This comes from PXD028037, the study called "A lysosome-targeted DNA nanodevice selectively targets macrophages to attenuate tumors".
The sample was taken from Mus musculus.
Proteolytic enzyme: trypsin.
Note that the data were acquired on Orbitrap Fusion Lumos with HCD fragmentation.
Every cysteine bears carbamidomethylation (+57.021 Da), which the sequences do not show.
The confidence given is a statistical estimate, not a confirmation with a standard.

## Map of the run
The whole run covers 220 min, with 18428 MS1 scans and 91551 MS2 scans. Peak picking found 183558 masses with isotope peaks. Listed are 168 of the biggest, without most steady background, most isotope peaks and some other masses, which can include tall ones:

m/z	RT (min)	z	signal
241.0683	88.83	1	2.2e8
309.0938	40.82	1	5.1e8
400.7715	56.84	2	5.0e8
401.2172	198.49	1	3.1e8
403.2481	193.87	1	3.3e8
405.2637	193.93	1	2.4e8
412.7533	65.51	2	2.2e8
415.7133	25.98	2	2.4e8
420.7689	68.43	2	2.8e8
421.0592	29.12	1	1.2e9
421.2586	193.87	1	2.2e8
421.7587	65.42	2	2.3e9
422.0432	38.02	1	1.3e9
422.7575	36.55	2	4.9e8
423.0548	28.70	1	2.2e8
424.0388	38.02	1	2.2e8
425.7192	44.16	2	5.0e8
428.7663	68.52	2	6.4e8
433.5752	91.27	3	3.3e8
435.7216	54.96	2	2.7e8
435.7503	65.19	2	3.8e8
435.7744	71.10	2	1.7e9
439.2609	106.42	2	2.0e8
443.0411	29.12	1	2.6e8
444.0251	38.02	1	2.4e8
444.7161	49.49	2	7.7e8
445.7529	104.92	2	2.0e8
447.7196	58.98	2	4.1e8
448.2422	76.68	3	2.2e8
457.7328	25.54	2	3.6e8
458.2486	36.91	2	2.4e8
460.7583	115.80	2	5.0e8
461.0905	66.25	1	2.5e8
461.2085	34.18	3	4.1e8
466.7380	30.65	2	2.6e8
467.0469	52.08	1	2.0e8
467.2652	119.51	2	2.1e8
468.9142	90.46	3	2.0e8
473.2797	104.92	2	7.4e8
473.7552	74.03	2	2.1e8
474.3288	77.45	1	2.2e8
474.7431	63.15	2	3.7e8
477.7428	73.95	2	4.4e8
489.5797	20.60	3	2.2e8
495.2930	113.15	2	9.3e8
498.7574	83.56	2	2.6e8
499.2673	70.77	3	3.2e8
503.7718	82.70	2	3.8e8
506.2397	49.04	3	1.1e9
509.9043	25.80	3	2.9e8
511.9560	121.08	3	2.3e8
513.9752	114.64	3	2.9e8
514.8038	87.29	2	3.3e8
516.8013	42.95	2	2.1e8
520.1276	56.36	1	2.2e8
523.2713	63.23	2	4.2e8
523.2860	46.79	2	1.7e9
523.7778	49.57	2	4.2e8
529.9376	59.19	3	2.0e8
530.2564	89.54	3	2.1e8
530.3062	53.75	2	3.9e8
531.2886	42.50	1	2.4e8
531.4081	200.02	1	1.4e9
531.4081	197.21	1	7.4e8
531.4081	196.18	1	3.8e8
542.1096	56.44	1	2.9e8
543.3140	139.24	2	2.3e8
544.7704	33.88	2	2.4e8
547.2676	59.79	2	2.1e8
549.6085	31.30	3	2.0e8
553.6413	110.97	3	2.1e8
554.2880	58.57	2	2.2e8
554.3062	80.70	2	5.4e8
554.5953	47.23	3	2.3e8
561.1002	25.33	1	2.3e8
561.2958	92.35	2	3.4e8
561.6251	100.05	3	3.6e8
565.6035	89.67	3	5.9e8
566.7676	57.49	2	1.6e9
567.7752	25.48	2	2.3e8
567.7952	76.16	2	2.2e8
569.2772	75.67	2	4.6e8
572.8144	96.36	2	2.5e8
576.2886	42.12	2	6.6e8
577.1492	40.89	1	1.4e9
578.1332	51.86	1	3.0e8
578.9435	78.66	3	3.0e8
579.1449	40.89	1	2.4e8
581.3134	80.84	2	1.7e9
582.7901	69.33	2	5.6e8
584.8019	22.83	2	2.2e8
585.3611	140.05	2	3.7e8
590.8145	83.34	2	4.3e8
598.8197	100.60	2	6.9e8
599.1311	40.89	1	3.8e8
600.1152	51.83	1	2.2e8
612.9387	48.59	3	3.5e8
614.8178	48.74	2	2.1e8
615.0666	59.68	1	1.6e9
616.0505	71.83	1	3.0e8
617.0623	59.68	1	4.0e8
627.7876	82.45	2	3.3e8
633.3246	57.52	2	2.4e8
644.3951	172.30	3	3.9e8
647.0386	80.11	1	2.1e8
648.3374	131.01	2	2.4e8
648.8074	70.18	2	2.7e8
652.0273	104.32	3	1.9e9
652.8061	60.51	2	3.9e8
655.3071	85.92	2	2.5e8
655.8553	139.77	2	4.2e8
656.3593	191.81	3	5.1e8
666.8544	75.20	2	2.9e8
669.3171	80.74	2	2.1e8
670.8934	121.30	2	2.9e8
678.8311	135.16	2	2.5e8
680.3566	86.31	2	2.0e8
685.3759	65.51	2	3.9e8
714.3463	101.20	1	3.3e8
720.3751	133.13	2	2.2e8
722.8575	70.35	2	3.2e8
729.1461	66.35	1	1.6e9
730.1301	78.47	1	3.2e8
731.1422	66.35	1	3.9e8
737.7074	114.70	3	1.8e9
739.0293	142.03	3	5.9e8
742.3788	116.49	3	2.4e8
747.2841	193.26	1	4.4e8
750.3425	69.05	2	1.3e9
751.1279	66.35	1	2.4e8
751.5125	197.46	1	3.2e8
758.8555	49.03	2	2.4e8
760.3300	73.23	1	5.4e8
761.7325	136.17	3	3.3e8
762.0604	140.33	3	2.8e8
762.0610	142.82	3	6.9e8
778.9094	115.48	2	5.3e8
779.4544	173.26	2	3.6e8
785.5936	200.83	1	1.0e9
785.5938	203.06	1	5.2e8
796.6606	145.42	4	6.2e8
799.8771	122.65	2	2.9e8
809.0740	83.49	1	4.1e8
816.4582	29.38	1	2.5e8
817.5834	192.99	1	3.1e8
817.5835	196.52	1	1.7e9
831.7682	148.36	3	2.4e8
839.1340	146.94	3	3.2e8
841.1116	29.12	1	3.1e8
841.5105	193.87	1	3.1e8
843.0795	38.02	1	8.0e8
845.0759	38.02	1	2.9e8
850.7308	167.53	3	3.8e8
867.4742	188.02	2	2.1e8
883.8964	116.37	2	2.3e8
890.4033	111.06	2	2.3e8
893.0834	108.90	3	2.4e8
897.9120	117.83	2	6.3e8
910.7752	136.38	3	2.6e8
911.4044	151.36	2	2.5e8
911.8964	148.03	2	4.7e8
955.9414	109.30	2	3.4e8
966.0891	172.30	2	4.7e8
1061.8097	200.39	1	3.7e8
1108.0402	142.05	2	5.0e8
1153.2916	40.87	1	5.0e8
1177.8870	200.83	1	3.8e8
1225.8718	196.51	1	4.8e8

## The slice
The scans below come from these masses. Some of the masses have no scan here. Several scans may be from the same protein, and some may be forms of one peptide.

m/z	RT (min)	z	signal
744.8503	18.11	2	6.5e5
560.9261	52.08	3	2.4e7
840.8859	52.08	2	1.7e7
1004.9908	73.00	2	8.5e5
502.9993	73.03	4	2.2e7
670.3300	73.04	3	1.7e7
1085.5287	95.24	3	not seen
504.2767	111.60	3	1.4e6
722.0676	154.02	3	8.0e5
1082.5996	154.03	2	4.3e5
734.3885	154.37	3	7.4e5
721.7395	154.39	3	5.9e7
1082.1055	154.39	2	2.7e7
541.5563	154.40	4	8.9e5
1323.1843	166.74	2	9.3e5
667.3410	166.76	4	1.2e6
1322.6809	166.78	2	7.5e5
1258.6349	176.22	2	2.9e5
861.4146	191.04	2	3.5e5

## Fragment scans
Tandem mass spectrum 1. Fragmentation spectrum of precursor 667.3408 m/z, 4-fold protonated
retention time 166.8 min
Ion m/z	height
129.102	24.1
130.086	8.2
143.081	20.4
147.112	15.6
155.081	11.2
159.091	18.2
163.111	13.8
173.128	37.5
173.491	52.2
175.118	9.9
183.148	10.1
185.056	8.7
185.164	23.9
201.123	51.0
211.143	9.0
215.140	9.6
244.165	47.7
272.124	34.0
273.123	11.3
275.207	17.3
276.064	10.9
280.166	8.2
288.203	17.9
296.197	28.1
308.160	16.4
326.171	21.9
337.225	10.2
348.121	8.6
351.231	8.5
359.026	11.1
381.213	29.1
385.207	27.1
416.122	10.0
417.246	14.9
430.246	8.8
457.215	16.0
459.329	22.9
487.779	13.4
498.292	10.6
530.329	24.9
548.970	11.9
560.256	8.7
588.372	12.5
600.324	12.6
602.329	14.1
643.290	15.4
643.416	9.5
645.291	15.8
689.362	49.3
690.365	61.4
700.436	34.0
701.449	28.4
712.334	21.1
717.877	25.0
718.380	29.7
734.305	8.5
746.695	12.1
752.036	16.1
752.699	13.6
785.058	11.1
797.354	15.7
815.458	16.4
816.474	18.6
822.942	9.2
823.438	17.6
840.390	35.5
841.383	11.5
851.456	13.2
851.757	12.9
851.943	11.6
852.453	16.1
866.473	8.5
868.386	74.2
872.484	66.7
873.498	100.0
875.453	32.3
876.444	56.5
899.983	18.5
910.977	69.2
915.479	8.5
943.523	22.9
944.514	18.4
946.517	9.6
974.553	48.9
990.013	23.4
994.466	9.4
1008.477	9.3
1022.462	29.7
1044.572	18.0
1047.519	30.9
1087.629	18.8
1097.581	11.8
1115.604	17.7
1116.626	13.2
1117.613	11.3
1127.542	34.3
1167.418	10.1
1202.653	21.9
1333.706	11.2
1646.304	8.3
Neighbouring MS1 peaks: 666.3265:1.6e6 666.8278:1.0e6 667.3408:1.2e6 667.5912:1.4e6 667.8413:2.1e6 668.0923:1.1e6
Proposed peptides:
1) LSLVCDSAPGPITMDLTGDLEALKK, carrying a sodium ion in place of a proton (+21.982 Da) at an undetermined site | probable
Source protein: Rho GDP-dissociation inhibitor 2 (Arhgdib, Q61599)
Annotation: 129.102: y1-18, 130.086: y1-17, 147.112: y1, 173.128: a2, 201.123: b2, 275.207: y2, 296.197: b3-18, 348.121: TMD internal, 351.231: y6(2+), 459.329: y4, 487.779: y9(2+), 548.970: y15(3+), 588.372: y5, 600.324: y17(3+), 701.449: y6, 717.877: y13(2+), 718.380: y13(2+) M+1, 752.036: y21(3+), 785.058: y22(3+), 797.354: b7, 816.474: y7, 822.942: y15(2+), 823.438: y15(2+) M+1, 840.390: a8, 851.456: y16(2+), 851.757: y24(3+), 868.386: b8, 873.498: y8, 899.983: y17(2+), 974.553: y9, 994.466: a10, 1022.462: b10, 1047.519: y20(2+), 1087.629: y10, 1127.542: y21(2+), 1202.653: y11, 1333.706: y12

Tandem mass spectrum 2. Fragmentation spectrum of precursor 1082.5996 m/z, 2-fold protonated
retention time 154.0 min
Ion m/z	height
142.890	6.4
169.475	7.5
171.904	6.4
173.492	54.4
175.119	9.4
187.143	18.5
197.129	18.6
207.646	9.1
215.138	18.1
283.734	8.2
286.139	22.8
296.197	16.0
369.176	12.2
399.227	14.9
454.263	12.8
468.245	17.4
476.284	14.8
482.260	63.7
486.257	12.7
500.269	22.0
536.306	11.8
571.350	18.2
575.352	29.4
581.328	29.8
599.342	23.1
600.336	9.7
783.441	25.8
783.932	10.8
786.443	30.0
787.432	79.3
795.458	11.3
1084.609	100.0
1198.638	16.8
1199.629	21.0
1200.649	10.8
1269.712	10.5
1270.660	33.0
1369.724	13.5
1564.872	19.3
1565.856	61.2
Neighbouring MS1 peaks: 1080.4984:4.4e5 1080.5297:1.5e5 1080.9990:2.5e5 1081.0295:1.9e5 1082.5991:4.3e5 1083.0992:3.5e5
Proposed peptides:
1) TLLGDVPVVADPTVPN[+0.9840]VTVTR | confident
Source protein: Rho GDP-dissociation inhibitor 2 (Arhgdib, Q61599)
Annotation: 175.119: y1, 187.143: a2, 197.129: b2-18, 215.138: b2, 286.139: LGD internal, 296.197: VPV internal, 369.176: GDVP internal, 399.227: LLGD internal, 476.284: y4, 482.260: b5-18, 500.269: b5, 571.350: a6, 575.352: y5, 581.328: b6-18, 599.342: b6, 783.441: y15(2+), 787.432: y7, 795.458: b8, 1084.609: y10, 1199.629: y11, 1270.660: y12, 1369.724: y13, 1565.856: y15

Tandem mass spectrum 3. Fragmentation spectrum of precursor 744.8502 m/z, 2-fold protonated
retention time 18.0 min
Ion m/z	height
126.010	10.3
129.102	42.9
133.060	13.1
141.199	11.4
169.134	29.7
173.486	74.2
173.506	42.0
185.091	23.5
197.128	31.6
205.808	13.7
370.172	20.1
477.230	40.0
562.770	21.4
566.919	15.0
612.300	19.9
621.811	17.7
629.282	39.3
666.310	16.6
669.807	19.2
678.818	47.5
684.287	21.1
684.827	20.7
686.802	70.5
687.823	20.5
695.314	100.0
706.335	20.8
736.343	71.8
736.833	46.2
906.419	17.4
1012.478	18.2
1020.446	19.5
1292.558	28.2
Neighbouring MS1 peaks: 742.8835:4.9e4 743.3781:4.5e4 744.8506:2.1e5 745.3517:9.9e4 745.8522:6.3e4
Proposed peptides:
1) VPSGQNAETQKTDN | confident
Source protein: N-alpha-acetyltransferase 50 (Naa50, Q6PGB6)
Annotation: 133.060: y1, 169.134: a2, 185.091: PS internal, 197.128: b2, 370.172: PSGQ internal, 477.230: y4, 612.300: b12-18(2+), 669.807: b13-18(2+), 678.818: b13(2+), 686.802: y13-17(2+), 695.314: y13(2+), 706.335: y6, 736.343: parent-17(2+), 906.419: y8, 1012.478: b10, 1020.446: y9, 1292.558: y12

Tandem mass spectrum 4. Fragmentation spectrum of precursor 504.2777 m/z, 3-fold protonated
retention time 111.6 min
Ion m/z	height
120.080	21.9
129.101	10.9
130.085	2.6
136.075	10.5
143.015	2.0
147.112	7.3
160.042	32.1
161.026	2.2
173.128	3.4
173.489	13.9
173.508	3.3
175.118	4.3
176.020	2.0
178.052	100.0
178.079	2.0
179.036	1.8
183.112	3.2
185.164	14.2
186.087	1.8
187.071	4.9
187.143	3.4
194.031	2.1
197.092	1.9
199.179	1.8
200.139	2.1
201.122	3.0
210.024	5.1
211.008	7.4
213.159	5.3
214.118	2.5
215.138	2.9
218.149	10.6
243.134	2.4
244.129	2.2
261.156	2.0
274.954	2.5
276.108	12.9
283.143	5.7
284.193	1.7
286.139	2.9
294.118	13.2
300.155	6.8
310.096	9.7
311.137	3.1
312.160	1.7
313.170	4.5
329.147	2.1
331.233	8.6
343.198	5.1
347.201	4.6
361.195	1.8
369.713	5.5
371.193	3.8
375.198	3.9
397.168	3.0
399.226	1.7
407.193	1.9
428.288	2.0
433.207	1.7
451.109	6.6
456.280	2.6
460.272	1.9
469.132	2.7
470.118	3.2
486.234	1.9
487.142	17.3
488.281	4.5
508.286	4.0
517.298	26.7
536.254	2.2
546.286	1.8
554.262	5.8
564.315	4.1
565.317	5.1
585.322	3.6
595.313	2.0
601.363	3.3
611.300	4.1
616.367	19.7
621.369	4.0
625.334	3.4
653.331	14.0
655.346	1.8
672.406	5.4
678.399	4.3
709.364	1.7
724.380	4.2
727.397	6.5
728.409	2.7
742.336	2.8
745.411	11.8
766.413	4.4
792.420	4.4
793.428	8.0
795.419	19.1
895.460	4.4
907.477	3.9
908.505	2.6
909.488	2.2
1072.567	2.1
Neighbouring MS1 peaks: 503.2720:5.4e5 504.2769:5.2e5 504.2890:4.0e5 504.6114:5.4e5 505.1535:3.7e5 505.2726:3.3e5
Proposed peptides:
1) FYKDVLEVGELAK | confident
Source protein: N-alpha-acetyltransferase 50 (Naa50, Q6PGB6)
Annotation: 120.080: immonium F, 129.101: y1-18, 130.085: y1-17, 136.075: immonium Y, 147.112: y1, 200.139: y2-18, 201.122: y2-17, 218.149: y2, 283.143: a2, 286.139: EVG internal, 300.155: GEL internal, 311.137: b2, 331.233: y3, 343.198: KDV internal, 371.193: GELA internal, 375.198: b6-17(2+), 399.226: LEVG internal, 407.193: YKD internal, 456.280: KDVL internal, 460.272: y4, 517.298: y5, 536.254: b4-18, 554.262: b4, 616.367: y6, 625.334: a5, 653.331: b5, 727.397: y7-18, 745.411: y7, 766.413: b6, 895.460: b7

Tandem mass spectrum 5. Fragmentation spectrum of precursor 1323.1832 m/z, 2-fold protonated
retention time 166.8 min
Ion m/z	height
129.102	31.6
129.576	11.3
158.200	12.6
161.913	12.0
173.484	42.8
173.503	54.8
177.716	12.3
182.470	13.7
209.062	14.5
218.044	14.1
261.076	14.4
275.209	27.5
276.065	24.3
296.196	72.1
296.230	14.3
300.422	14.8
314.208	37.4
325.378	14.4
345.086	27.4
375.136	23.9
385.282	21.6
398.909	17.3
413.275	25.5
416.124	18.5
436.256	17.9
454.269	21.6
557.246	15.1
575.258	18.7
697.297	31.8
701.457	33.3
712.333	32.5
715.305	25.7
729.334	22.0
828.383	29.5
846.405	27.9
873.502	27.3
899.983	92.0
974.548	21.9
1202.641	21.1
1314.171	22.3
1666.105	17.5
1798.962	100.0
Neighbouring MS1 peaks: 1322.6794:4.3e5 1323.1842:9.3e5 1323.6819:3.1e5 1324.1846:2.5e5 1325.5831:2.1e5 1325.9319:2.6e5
Proposed peptides:
1) LSLVCDSAPGPITMDLTGDLEALKK via the M+1 peak | probable
Source protein: Rho GDP-dissociation inhibitor 2 (Arhgdib, Q61599)
Annotation: 129.102: y1-18, 275.209: y2, 276.065: CD internal, 296.196: b3-18, 314.208: b3, 375.136: VCD internal, 385.282: a4, 413.275: b4, 701.457: y6, 828.383: b8-18, 846.405: b8, 873.502: y8, 899.983: y17(2+), 974.548: y9, 1314.171: parent-17(2+), 1798.962: y17

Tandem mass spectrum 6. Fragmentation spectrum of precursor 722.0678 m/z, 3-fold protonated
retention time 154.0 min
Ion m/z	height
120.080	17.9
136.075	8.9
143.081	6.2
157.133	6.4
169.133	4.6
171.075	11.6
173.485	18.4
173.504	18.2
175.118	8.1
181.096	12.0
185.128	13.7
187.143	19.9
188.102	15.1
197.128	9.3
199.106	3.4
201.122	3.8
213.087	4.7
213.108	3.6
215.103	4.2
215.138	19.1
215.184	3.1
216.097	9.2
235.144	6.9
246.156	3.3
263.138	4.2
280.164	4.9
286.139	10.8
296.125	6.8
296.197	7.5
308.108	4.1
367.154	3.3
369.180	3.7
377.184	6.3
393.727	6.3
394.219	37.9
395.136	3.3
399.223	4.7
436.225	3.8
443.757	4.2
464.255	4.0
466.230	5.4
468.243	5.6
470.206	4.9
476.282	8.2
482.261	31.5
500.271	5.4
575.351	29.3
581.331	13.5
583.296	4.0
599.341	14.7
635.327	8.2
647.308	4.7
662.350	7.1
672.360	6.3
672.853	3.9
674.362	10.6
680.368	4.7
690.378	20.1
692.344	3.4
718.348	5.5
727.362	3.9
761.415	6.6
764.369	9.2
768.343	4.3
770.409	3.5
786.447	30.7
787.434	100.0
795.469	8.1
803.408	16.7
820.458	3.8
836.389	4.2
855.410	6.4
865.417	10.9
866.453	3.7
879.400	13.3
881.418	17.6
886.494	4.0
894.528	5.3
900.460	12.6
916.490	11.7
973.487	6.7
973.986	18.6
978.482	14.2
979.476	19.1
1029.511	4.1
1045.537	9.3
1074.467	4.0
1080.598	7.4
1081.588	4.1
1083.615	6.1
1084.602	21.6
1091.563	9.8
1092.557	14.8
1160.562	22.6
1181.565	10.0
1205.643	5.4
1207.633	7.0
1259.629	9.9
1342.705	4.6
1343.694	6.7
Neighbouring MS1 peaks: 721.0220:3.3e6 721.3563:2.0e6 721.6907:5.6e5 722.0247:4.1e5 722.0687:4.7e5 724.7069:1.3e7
The same neutral mass as scan 2, in a different charge state and at about the same time. Recurring here: that scan's b5, b6, b8, y1, y4, y5, y7 and y10.
Proposed peptides:
1) TLLGDVPVVADPTVPN[+0.9840]VTVTR | confident
Source protein: Rho GDP-dissociation inhibitor 2 (Arhgdib, Q61599)
Annotation: 175.118: y1, 187.143: a2, 197.128: b2-18, 215.138: b2, 286.139: LGD internal, 296.197: VPV internal, 369.180: GDVP internal, 394.219: y7(2+), 399.223: LLGD internal, 443.757: y8(2+), 476.282: y4, 482.261: b5-18, 500.271: b5, 575.351: y5, 581.331: b6-18, 599.341: b6, 672.360: y6-18, 690.378: y6, 770.409: y7-17, 787.434: y7, 795.469: b8, 886.494: y8, 894.528: b9, 1080.598: b11, 1084.602: y10

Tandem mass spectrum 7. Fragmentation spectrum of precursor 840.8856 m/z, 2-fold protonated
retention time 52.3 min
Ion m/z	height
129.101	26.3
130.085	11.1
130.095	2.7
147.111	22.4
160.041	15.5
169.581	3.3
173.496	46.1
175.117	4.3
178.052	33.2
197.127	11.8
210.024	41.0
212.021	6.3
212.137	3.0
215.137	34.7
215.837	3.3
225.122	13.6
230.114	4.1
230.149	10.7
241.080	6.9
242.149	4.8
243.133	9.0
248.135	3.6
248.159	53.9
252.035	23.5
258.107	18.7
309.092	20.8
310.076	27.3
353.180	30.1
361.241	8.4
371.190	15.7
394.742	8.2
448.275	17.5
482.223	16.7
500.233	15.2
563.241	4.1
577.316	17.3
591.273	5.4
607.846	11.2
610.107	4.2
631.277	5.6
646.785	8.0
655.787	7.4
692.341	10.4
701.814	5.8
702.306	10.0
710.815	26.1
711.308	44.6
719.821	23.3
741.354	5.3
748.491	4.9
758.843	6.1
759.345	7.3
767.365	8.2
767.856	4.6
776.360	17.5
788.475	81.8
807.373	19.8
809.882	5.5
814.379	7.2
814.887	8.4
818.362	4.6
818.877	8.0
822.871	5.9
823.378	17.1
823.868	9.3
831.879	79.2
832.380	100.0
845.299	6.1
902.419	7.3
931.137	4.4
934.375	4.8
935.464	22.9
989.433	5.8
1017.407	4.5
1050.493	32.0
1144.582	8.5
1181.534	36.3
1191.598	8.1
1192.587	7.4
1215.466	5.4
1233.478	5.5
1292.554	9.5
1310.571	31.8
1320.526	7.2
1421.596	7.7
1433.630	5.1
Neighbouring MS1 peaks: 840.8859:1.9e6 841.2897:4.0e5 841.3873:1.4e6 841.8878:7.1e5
Proposed peptides:
1) ELQEMDKDDESLTK | confident
Source protein: Rho GDP-dissociation inhibitor 2 (Arhgdib, Q61599)
Annotation: 129.101: y1-18, 130.085: y1-17, 147.111: y1, 215.137: a2, 225.122: b2-18, 230.114: QE-28 internal, 230.149: y2-18, 242.149: LQ internal, 243.133: b2, 248.159: y2, 258.107: QE internal, 353.180: b3-18, 361.241: y3, 371.190: b3, 448.275: y4, 482.223: b4-18, 500.233: b4, 577.316: y5, 591.273: y10(2+), 631.277: b5, 646.785: y11-18(2+), 655.787: y11(2+), 692.341: y6, 710.815: y12-18(2+), 711.308: y12-17(2+), 719.821: y12(2+), 767.365: y13-18(2+), 767.856: y13-17(2+), 776.360: y13(2+), 807.373: y7, 831.879: parent-18(2+), 832.380: parent-17(2+), 935.464: y8, 989.433: b8, 1050.493: y9, 1181.534: y10, 1215.466: b10-18, 1233.478: b10, 1292.554: y11-18, 1310.571: y11, 1320.526: b11, 1421.596: y12-17

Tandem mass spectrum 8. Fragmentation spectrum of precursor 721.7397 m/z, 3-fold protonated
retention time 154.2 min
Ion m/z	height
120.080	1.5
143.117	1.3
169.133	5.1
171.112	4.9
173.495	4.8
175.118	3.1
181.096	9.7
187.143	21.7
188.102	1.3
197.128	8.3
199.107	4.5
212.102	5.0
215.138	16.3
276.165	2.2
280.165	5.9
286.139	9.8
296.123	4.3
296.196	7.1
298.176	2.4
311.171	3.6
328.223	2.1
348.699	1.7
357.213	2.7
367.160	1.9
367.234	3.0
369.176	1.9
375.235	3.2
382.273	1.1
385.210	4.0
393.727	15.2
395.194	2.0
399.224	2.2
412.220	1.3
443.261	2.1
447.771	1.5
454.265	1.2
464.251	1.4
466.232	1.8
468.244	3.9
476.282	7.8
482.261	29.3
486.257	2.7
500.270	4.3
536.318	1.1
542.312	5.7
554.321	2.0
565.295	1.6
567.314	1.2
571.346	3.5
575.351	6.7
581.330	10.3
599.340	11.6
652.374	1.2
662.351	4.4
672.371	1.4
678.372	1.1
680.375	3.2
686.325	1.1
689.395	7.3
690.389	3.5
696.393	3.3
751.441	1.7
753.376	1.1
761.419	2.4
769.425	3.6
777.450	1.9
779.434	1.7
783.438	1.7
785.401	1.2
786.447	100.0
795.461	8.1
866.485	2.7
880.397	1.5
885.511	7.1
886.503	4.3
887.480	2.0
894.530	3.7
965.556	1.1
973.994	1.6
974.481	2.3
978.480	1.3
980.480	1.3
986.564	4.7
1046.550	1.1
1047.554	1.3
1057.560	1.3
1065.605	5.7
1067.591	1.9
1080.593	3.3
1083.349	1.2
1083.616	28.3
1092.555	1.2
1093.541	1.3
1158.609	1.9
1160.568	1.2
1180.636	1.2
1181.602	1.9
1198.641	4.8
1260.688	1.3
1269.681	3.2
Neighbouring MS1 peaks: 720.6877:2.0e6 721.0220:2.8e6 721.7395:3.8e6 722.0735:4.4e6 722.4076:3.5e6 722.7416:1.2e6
Compared with scan 6, the neutral mass is about 0.98 Da lighter. Shared peaks include scan 6's b5, b6, b8, b9, b11, y1, y4 and y5. Moved by the same mass, divided by the ion's charge: scan 6's y6 to 689.395, y7 to 786.447, y7(2+) to 393.727, y8 to 885.511, y8(2+) to 443.261.
Proposed peptides:
1) TLLGDVPVVADPTVPNVTVTR | confident
Source protein: Rho GDP-dissociation inhibitor 2 (Arhgdib, Q61599)
Annotation: 143.117: LG-28 internal, 171.112: LG internal, 175.118: y1, 181.096: PT-18 internal, 187.143: a2, 197.128: b2-18, 199.107: PT internal, 212.102: PN internal, 215.138: b2, 276.165: y2, 280.165: PTV-18 internal, 286.139: LGD internal, 296.196: VPV internal, 298.176: PTV internal, 311.171: VPN internal, 328.223: b3, 367.234: b4-18, 369.176: GDVP internal, 375.235: y3, 385.210: y7-17(2+), 393.727: y7(2+), 399.224: LLGD internal, 412.220: TVPN internal, 443.261: y8(2+), 476.282: y4, 482.261: b5-18, 500.270: b5, 542.312: y10(2+), 571.346: a6, 575.351: y5, 581.330: b6-18, 599.340: b6, 672.371: y6-17, 689.395: y6, 696.393: b7, 769.425: y7-17, 777.450: b8-18, 786.447: y7, 795.461: b8, 885.511: y8, 894.530: b9, 986.564: y9, 1065.605: y10-18, 1080.593: b11, 1083.616: y10, 1180.636: y11-18, 1198.641: y11, 1260.688: b13-18, 1269.681: y12

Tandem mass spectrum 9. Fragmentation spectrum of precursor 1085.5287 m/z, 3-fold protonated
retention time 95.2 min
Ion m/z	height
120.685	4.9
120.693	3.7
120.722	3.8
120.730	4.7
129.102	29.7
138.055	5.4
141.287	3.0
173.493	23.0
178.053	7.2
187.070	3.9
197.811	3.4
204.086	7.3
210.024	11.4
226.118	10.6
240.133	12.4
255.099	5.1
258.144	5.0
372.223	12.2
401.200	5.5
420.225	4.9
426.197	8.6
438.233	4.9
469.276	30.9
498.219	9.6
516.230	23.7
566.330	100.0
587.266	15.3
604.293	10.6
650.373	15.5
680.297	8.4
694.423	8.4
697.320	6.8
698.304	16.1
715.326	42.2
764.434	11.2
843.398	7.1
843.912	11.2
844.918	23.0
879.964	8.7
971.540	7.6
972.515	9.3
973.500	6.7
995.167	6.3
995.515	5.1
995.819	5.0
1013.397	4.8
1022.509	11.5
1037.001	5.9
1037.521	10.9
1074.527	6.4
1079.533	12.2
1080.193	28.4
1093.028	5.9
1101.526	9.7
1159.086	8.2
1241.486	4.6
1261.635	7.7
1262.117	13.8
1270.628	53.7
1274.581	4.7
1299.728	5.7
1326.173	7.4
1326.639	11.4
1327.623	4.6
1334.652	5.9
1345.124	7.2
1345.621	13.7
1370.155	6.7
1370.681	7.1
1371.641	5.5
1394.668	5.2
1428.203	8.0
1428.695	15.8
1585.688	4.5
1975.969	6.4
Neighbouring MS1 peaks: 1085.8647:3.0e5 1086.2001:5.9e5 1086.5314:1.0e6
Proposed peptides:
1) [+42.0106]-TEKDAQPQLEEADDDLDSKLNYKPPPQK | probable
Source protein: Rho GDP-dissociation inhibitor 2 (Arhgdib, Q61599)
Annotation: 129.102: y1-18, 187.070: DA internal, 226.118: QP internal, 255.099: b2-18, 258.144: y2-17, 372.223: y3, 401.200: b3, 420.225: PPPQ internal, 469.276: y4, 498.219: b4-18, 516.230: b4, 566.330: y5, 587.266: b5, 650.373: y11(2+), 694.423: y6, 697.320: b6-18, 698.304: b6-17, 715.326: b6, 764.434: y13(2+), 971.540: y8, 1037.001: y18(2+), 1079.533: parent-18(3+), 1093.028: y19-17(2+), 1101.526: y19(2+), 1261.635: y22-18(2+), 1262.117: y22-17(2+), 1270.628: y22(2+), 1299.728: y11, 1334.652: y23(2+), 1345.124: b23(2+), 1345.621: b23(2+) M+1, 1370.155: y24(2+)

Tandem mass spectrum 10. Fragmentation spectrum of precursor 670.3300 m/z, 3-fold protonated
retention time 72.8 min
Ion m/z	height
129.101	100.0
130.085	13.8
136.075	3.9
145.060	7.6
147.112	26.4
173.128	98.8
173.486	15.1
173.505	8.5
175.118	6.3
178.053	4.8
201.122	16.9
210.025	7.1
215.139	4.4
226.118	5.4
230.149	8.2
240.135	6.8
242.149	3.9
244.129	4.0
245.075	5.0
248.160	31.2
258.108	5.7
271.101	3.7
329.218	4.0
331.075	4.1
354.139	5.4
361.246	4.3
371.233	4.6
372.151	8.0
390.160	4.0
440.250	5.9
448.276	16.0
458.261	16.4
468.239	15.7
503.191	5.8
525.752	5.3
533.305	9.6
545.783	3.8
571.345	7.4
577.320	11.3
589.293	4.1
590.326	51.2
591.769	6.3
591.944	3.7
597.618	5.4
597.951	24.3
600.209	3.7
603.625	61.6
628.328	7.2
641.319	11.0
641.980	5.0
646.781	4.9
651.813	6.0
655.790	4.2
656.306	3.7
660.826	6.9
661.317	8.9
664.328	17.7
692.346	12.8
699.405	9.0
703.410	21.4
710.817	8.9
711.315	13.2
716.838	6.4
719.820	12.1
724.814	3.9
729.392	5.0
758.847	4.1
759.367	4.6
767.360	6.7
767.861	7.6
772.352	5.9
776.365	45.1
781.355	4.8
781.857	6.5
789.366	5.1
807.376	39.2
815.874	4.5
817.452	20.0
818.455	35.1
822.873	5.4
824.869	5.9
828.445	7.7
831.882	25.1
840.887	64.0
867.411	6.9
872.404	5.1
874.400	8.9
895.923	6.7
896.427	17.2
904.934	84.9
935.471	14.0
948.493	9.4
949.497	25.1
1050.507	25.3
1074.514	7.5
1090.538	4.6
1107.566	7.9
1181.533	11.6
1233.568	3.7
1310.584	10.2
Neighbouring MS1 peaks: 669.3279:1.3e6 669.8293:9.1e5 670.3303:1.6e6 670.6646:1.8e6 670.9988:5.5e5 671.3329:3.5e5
Compared with scan 7, the neutral mass is about 328.21 Da heavier. Shared peaks include scan 7's y7, y8, y9, y10, y11, y11(2+), y12(2+) and y13(2+). Moved by the same mass: that scan's b2 to 571.345 (b5 here), b3 to 699.405 (b6 here), b4 to 828.445 (b7 here).
Proposed peptides:
1) SLKELQEMDKDDESLTK | confident
Source protein: Rho GDP-dissociation inhibitor 2 (Arhgdib, Q61599)
Annotation: 129.101: y1-18, 130.085: y1-17, 147.112: y1, 173.128: a2, 201.122: b2, 215.139: LT internal, 230.149: y2-18, 242.149: LQ internal, 244.129: DK internal, 245.075: DE internal, 248.160: y2, 258.108: QE internal, 329.218: b3, 361.246: y3, 440.250: b4-18, 448.276: y4, 458.261: b4, 468.239: y8(2+), 525.752: y9(2+), 571.345: b5, 577.320: y5, 603.625: y15(3+), 641.319: y16(3+), 646.781: y11-18(2+), 655.790: y11(2+), 664.328: parent-18(3+), 692.346: y6, 699.405: b6, 710.817: y12-18(2+), 711.315: y12-17(2+), 716.838: b12(2+), 719.820: y12(2+), 767.360: y13-18(2+), 767.861: y13-17(2+), 772.352: b13-18(2+), 776.365: y13(2+), 781.355: b13(2+), 781.857: b13(2+) M+1, 789.366: y7-18, 807.376: y7, 815.874: b14-18(2+), 824.869: b14(2+), 828.445: b7, 831.882: y14-18(2+), 840.887: y14(2+), 872.404: b15-18(2+), 895.923: y15-18(2+), 896.427: y15-17(2+), 904.934: y15(2+), 935.471: y8, 1050.507: y9, 1074.514: b9, 1181.533: y10, 1310.584: y11
Probably mixed in: SGSGTMNLGGSLTR [z=2] - 145.060: b2, 175.118: y1, 390.160: b5, 533.305: y5, 590.326: y6, 703.410: y7, 817.452: y8, 948.493: y9

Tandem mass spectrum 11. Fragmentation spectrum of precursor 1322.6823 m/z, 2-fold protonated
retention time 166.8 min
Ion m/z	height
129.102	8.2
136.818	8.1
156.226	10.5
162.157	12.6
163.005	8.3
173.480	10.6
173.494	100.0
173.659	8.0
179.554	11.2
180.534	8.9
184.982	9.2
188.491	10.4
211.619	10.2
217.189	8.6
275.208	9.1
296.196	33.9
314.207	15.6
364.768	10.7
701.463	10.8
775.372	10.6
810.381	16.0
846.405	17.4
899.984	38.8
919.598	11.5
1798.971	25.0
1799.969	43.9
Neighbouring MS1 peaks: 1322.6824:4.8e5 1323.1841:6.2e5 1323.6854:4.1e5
Against scan 1, this peptide measures about 21.98 Da lighter. Recurring here: scan 1's y2, y6 and y17(2+). Moved by the same mass: that scan's b7 to 775.372, b8 to 846.405.
Proposed peptides:
1) LSLVCDSAPGPITMDLTGDLEALKK | possible
Source protein: Rho GDP-dissociation inhibitor 2 (Arhgdib, Q61599), if the peptide is right
Annotation: 129.102: y1-18, 275.208: y2, 296.196: b3-18, 314.207: b3, 701.463: y6, 775.372: b7, 846.405: b8, 899.984: y17(2+), 1798.971: y17, 1799.969: y17 M+1

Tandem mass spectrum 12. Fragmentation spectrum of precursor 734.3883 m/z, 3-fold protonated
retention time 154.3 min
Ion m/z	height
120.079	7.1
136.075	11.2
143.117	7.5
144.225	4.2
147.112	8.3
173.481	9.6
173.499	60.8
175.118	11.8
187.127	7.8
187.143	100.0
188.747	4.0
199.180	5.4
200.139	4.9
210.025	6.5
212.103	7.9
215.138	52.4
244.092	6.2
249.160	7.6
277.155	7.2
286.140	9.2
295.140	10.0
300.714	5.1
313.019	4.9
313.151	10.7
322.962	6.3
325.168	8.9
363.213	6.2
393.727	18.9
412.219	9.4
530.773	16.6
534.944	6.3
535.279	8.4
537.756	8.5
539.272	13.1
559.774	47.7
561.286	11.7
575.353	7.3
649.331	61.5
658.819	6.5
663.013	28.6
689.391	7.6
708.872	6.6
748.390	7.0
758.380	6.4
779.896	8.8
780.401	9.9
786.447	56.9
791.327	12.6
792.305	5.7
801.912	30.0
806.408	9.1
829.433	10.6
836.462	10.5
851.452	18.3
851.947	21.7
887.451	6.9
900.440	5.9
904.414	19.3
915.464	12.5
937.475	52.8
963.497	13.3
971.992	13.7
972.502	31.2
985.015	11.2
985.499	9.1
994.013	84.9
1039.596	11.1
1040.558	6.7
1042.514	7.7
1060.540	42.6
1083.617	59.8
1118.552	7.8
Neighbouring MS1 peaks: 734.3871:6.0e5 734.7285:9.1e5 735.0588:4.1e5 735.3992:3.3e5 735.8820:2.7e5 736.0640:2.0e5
Proposed peptides:
1) TLLGDVPVVADPTVPNVTVTR, carrying a calcium ion in place of two protons (+37.947 Da) at an undetermined site | possible
Source protein: Rho GDP-dissociation inhibitor 2 (Arhgdib, Q61599), if the peptide is right
Annotation: 175.118: y1, 187.143: a2, 212.103: PN internal, 215.138: b2, 286.140: LGD internal, 393.727: y7(2+), 412.219: TVPN internal, 575.353: y5, 663.013: y19(3+), 689.391: y6, 786.447: y7, 801.912: y15(2+), 851.452: y16(2+), 851.947: y16(2+) M+1, 900.440: y17-17(2+), 937.475: y18(2+), 985.015: y19-18(2+), 985.499: y19-17(2+), 994.013: y19(2+), 1083.617: y10, 1118.552: b11

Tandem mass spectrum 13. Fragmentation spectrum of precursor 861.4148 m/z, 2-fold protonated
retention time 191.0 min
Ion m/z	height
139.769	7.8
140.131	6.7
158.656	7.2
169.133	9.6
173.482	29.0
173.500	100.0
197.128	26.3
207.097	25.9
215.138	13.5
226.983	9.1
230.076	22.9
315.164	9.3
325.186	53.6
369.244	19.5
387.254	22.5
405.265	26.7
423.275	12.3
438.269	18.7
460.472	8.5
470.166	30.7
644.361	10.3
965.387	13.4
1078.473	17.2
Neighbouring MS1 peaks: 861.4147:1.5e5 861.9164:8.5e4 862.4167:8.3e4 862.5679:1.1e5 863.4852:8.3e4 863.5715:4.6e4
Proposed peptides: unidentified

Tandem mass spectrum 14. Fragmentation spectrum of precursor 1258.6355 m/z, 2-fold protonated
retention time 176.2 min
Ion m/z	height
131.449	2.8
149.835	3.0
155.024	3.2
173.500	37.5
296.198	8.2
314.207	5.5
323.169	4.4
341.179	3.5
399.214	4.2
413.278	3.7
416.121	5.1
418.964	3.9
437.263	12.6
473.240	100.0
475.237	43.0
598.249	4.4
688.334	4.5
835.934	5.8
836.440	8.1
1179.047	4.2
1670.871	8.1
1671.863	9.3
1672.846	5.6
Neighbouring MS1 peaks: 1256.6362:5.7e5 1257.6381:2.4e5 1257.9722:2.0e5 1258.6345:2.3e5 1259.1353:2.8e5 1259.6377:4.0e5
Proposed peptides:
1) LSLVCDSAPGPITMDLTGDLEALK | possible
Source protein: Rho GDP-dissociation inhibitor 2 (Arhgdib, Q61599), if the peptide is right
Annotation: 296.198: b3-18, 314.207: b3, 413.278: b4, 688.334: b6, 835.934: y16(2+), 836.440: y16(2+) M+1, 1670.871: y16, 1671.863: y16 M+1

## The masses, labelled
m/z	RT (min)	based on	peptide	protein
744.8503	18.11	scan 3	VPSGQNAETQKTDN	Naa50
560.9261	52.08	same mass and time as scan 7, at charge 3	ELQEMDKDDESLTK	Arhgdib
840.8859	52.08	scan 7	ELQEMDKDDESLTK	Arhgdib
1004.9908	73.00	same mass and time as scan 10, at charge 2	SLKELQEMDKDDESLTK	Arhgdib
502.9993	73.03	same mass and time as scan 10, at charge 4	SLKELQEMDKDDESLTK	Arhgdib
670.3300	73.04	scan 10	SLKELQEMDKDDESLTK	Arhgdib
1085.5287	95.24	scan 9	[+42.0106]-TEKDAQPQLEEADDDLDSKLNYKPPPQK	Arhgdib
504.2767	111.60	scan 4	FYKDVLEVGELAK	Naa50
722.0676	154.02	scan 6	TLLGDVPVVADPTVPN[+0.9840]VTVTR	Arhgdib
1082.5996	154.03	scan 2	TLLGDVPVVADPTVPN[+0.9840]VTVTR	Arhgdib
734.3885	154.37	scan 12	TLLGDVPVVADPTVPNVTVTR with a calcium ion in place of two protons (+37.947 Da); the site is not settled (only a guess)	Arhgdib, if the peptide is right
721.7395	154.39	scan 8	TLLGDVPVVADPTVPNVTVTR	Arhgdib
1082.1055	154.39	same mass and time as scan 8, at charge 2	TLLGDVPVVADPTVPNVTVTR	Arhgdib
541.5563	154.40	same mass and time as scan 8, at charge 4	TLLGDVPVVADPTVPNVTVTR	Arhgdib
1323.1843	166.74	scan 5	LSLVCDSAPGPITMDLTGDLEALKK via the M+1 peak	Arhgdib
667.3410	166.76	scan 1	LSLVCDSAPGPITMDLTGDLEALKK with a sodium ion in place of a proton (+21.982 Da); the site is not settled	Arhgdib
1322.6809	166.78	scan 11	LSLVCDSAPGPITMDLTGDLEALKK (uncertain)	Arhgdib, if the peptide is right
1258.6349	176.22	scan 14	LSLVCDSAPGPITMDLTGDLEALK (uncertain)	Arhgdib, if the peptide is right
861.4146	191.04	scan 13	no label	-

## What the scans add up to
- Scans 1, 2, 5, 6, 7, 8, 9 and 10: 5 peptides of Rho GDP-dissociation inhibitor 2 (Arhgdib, Q61599). These scans cover residues 2-46 and 50-95 of its 200 residues. Scans 11, 12 and 14 may belong here too.
- Scans 3 and 4: 2 peptides of N-alpha-acetyltransferase 50 (Naa50, Q6PGB6). These scans cover residues 35-47 and 156-169 of its 169 residues.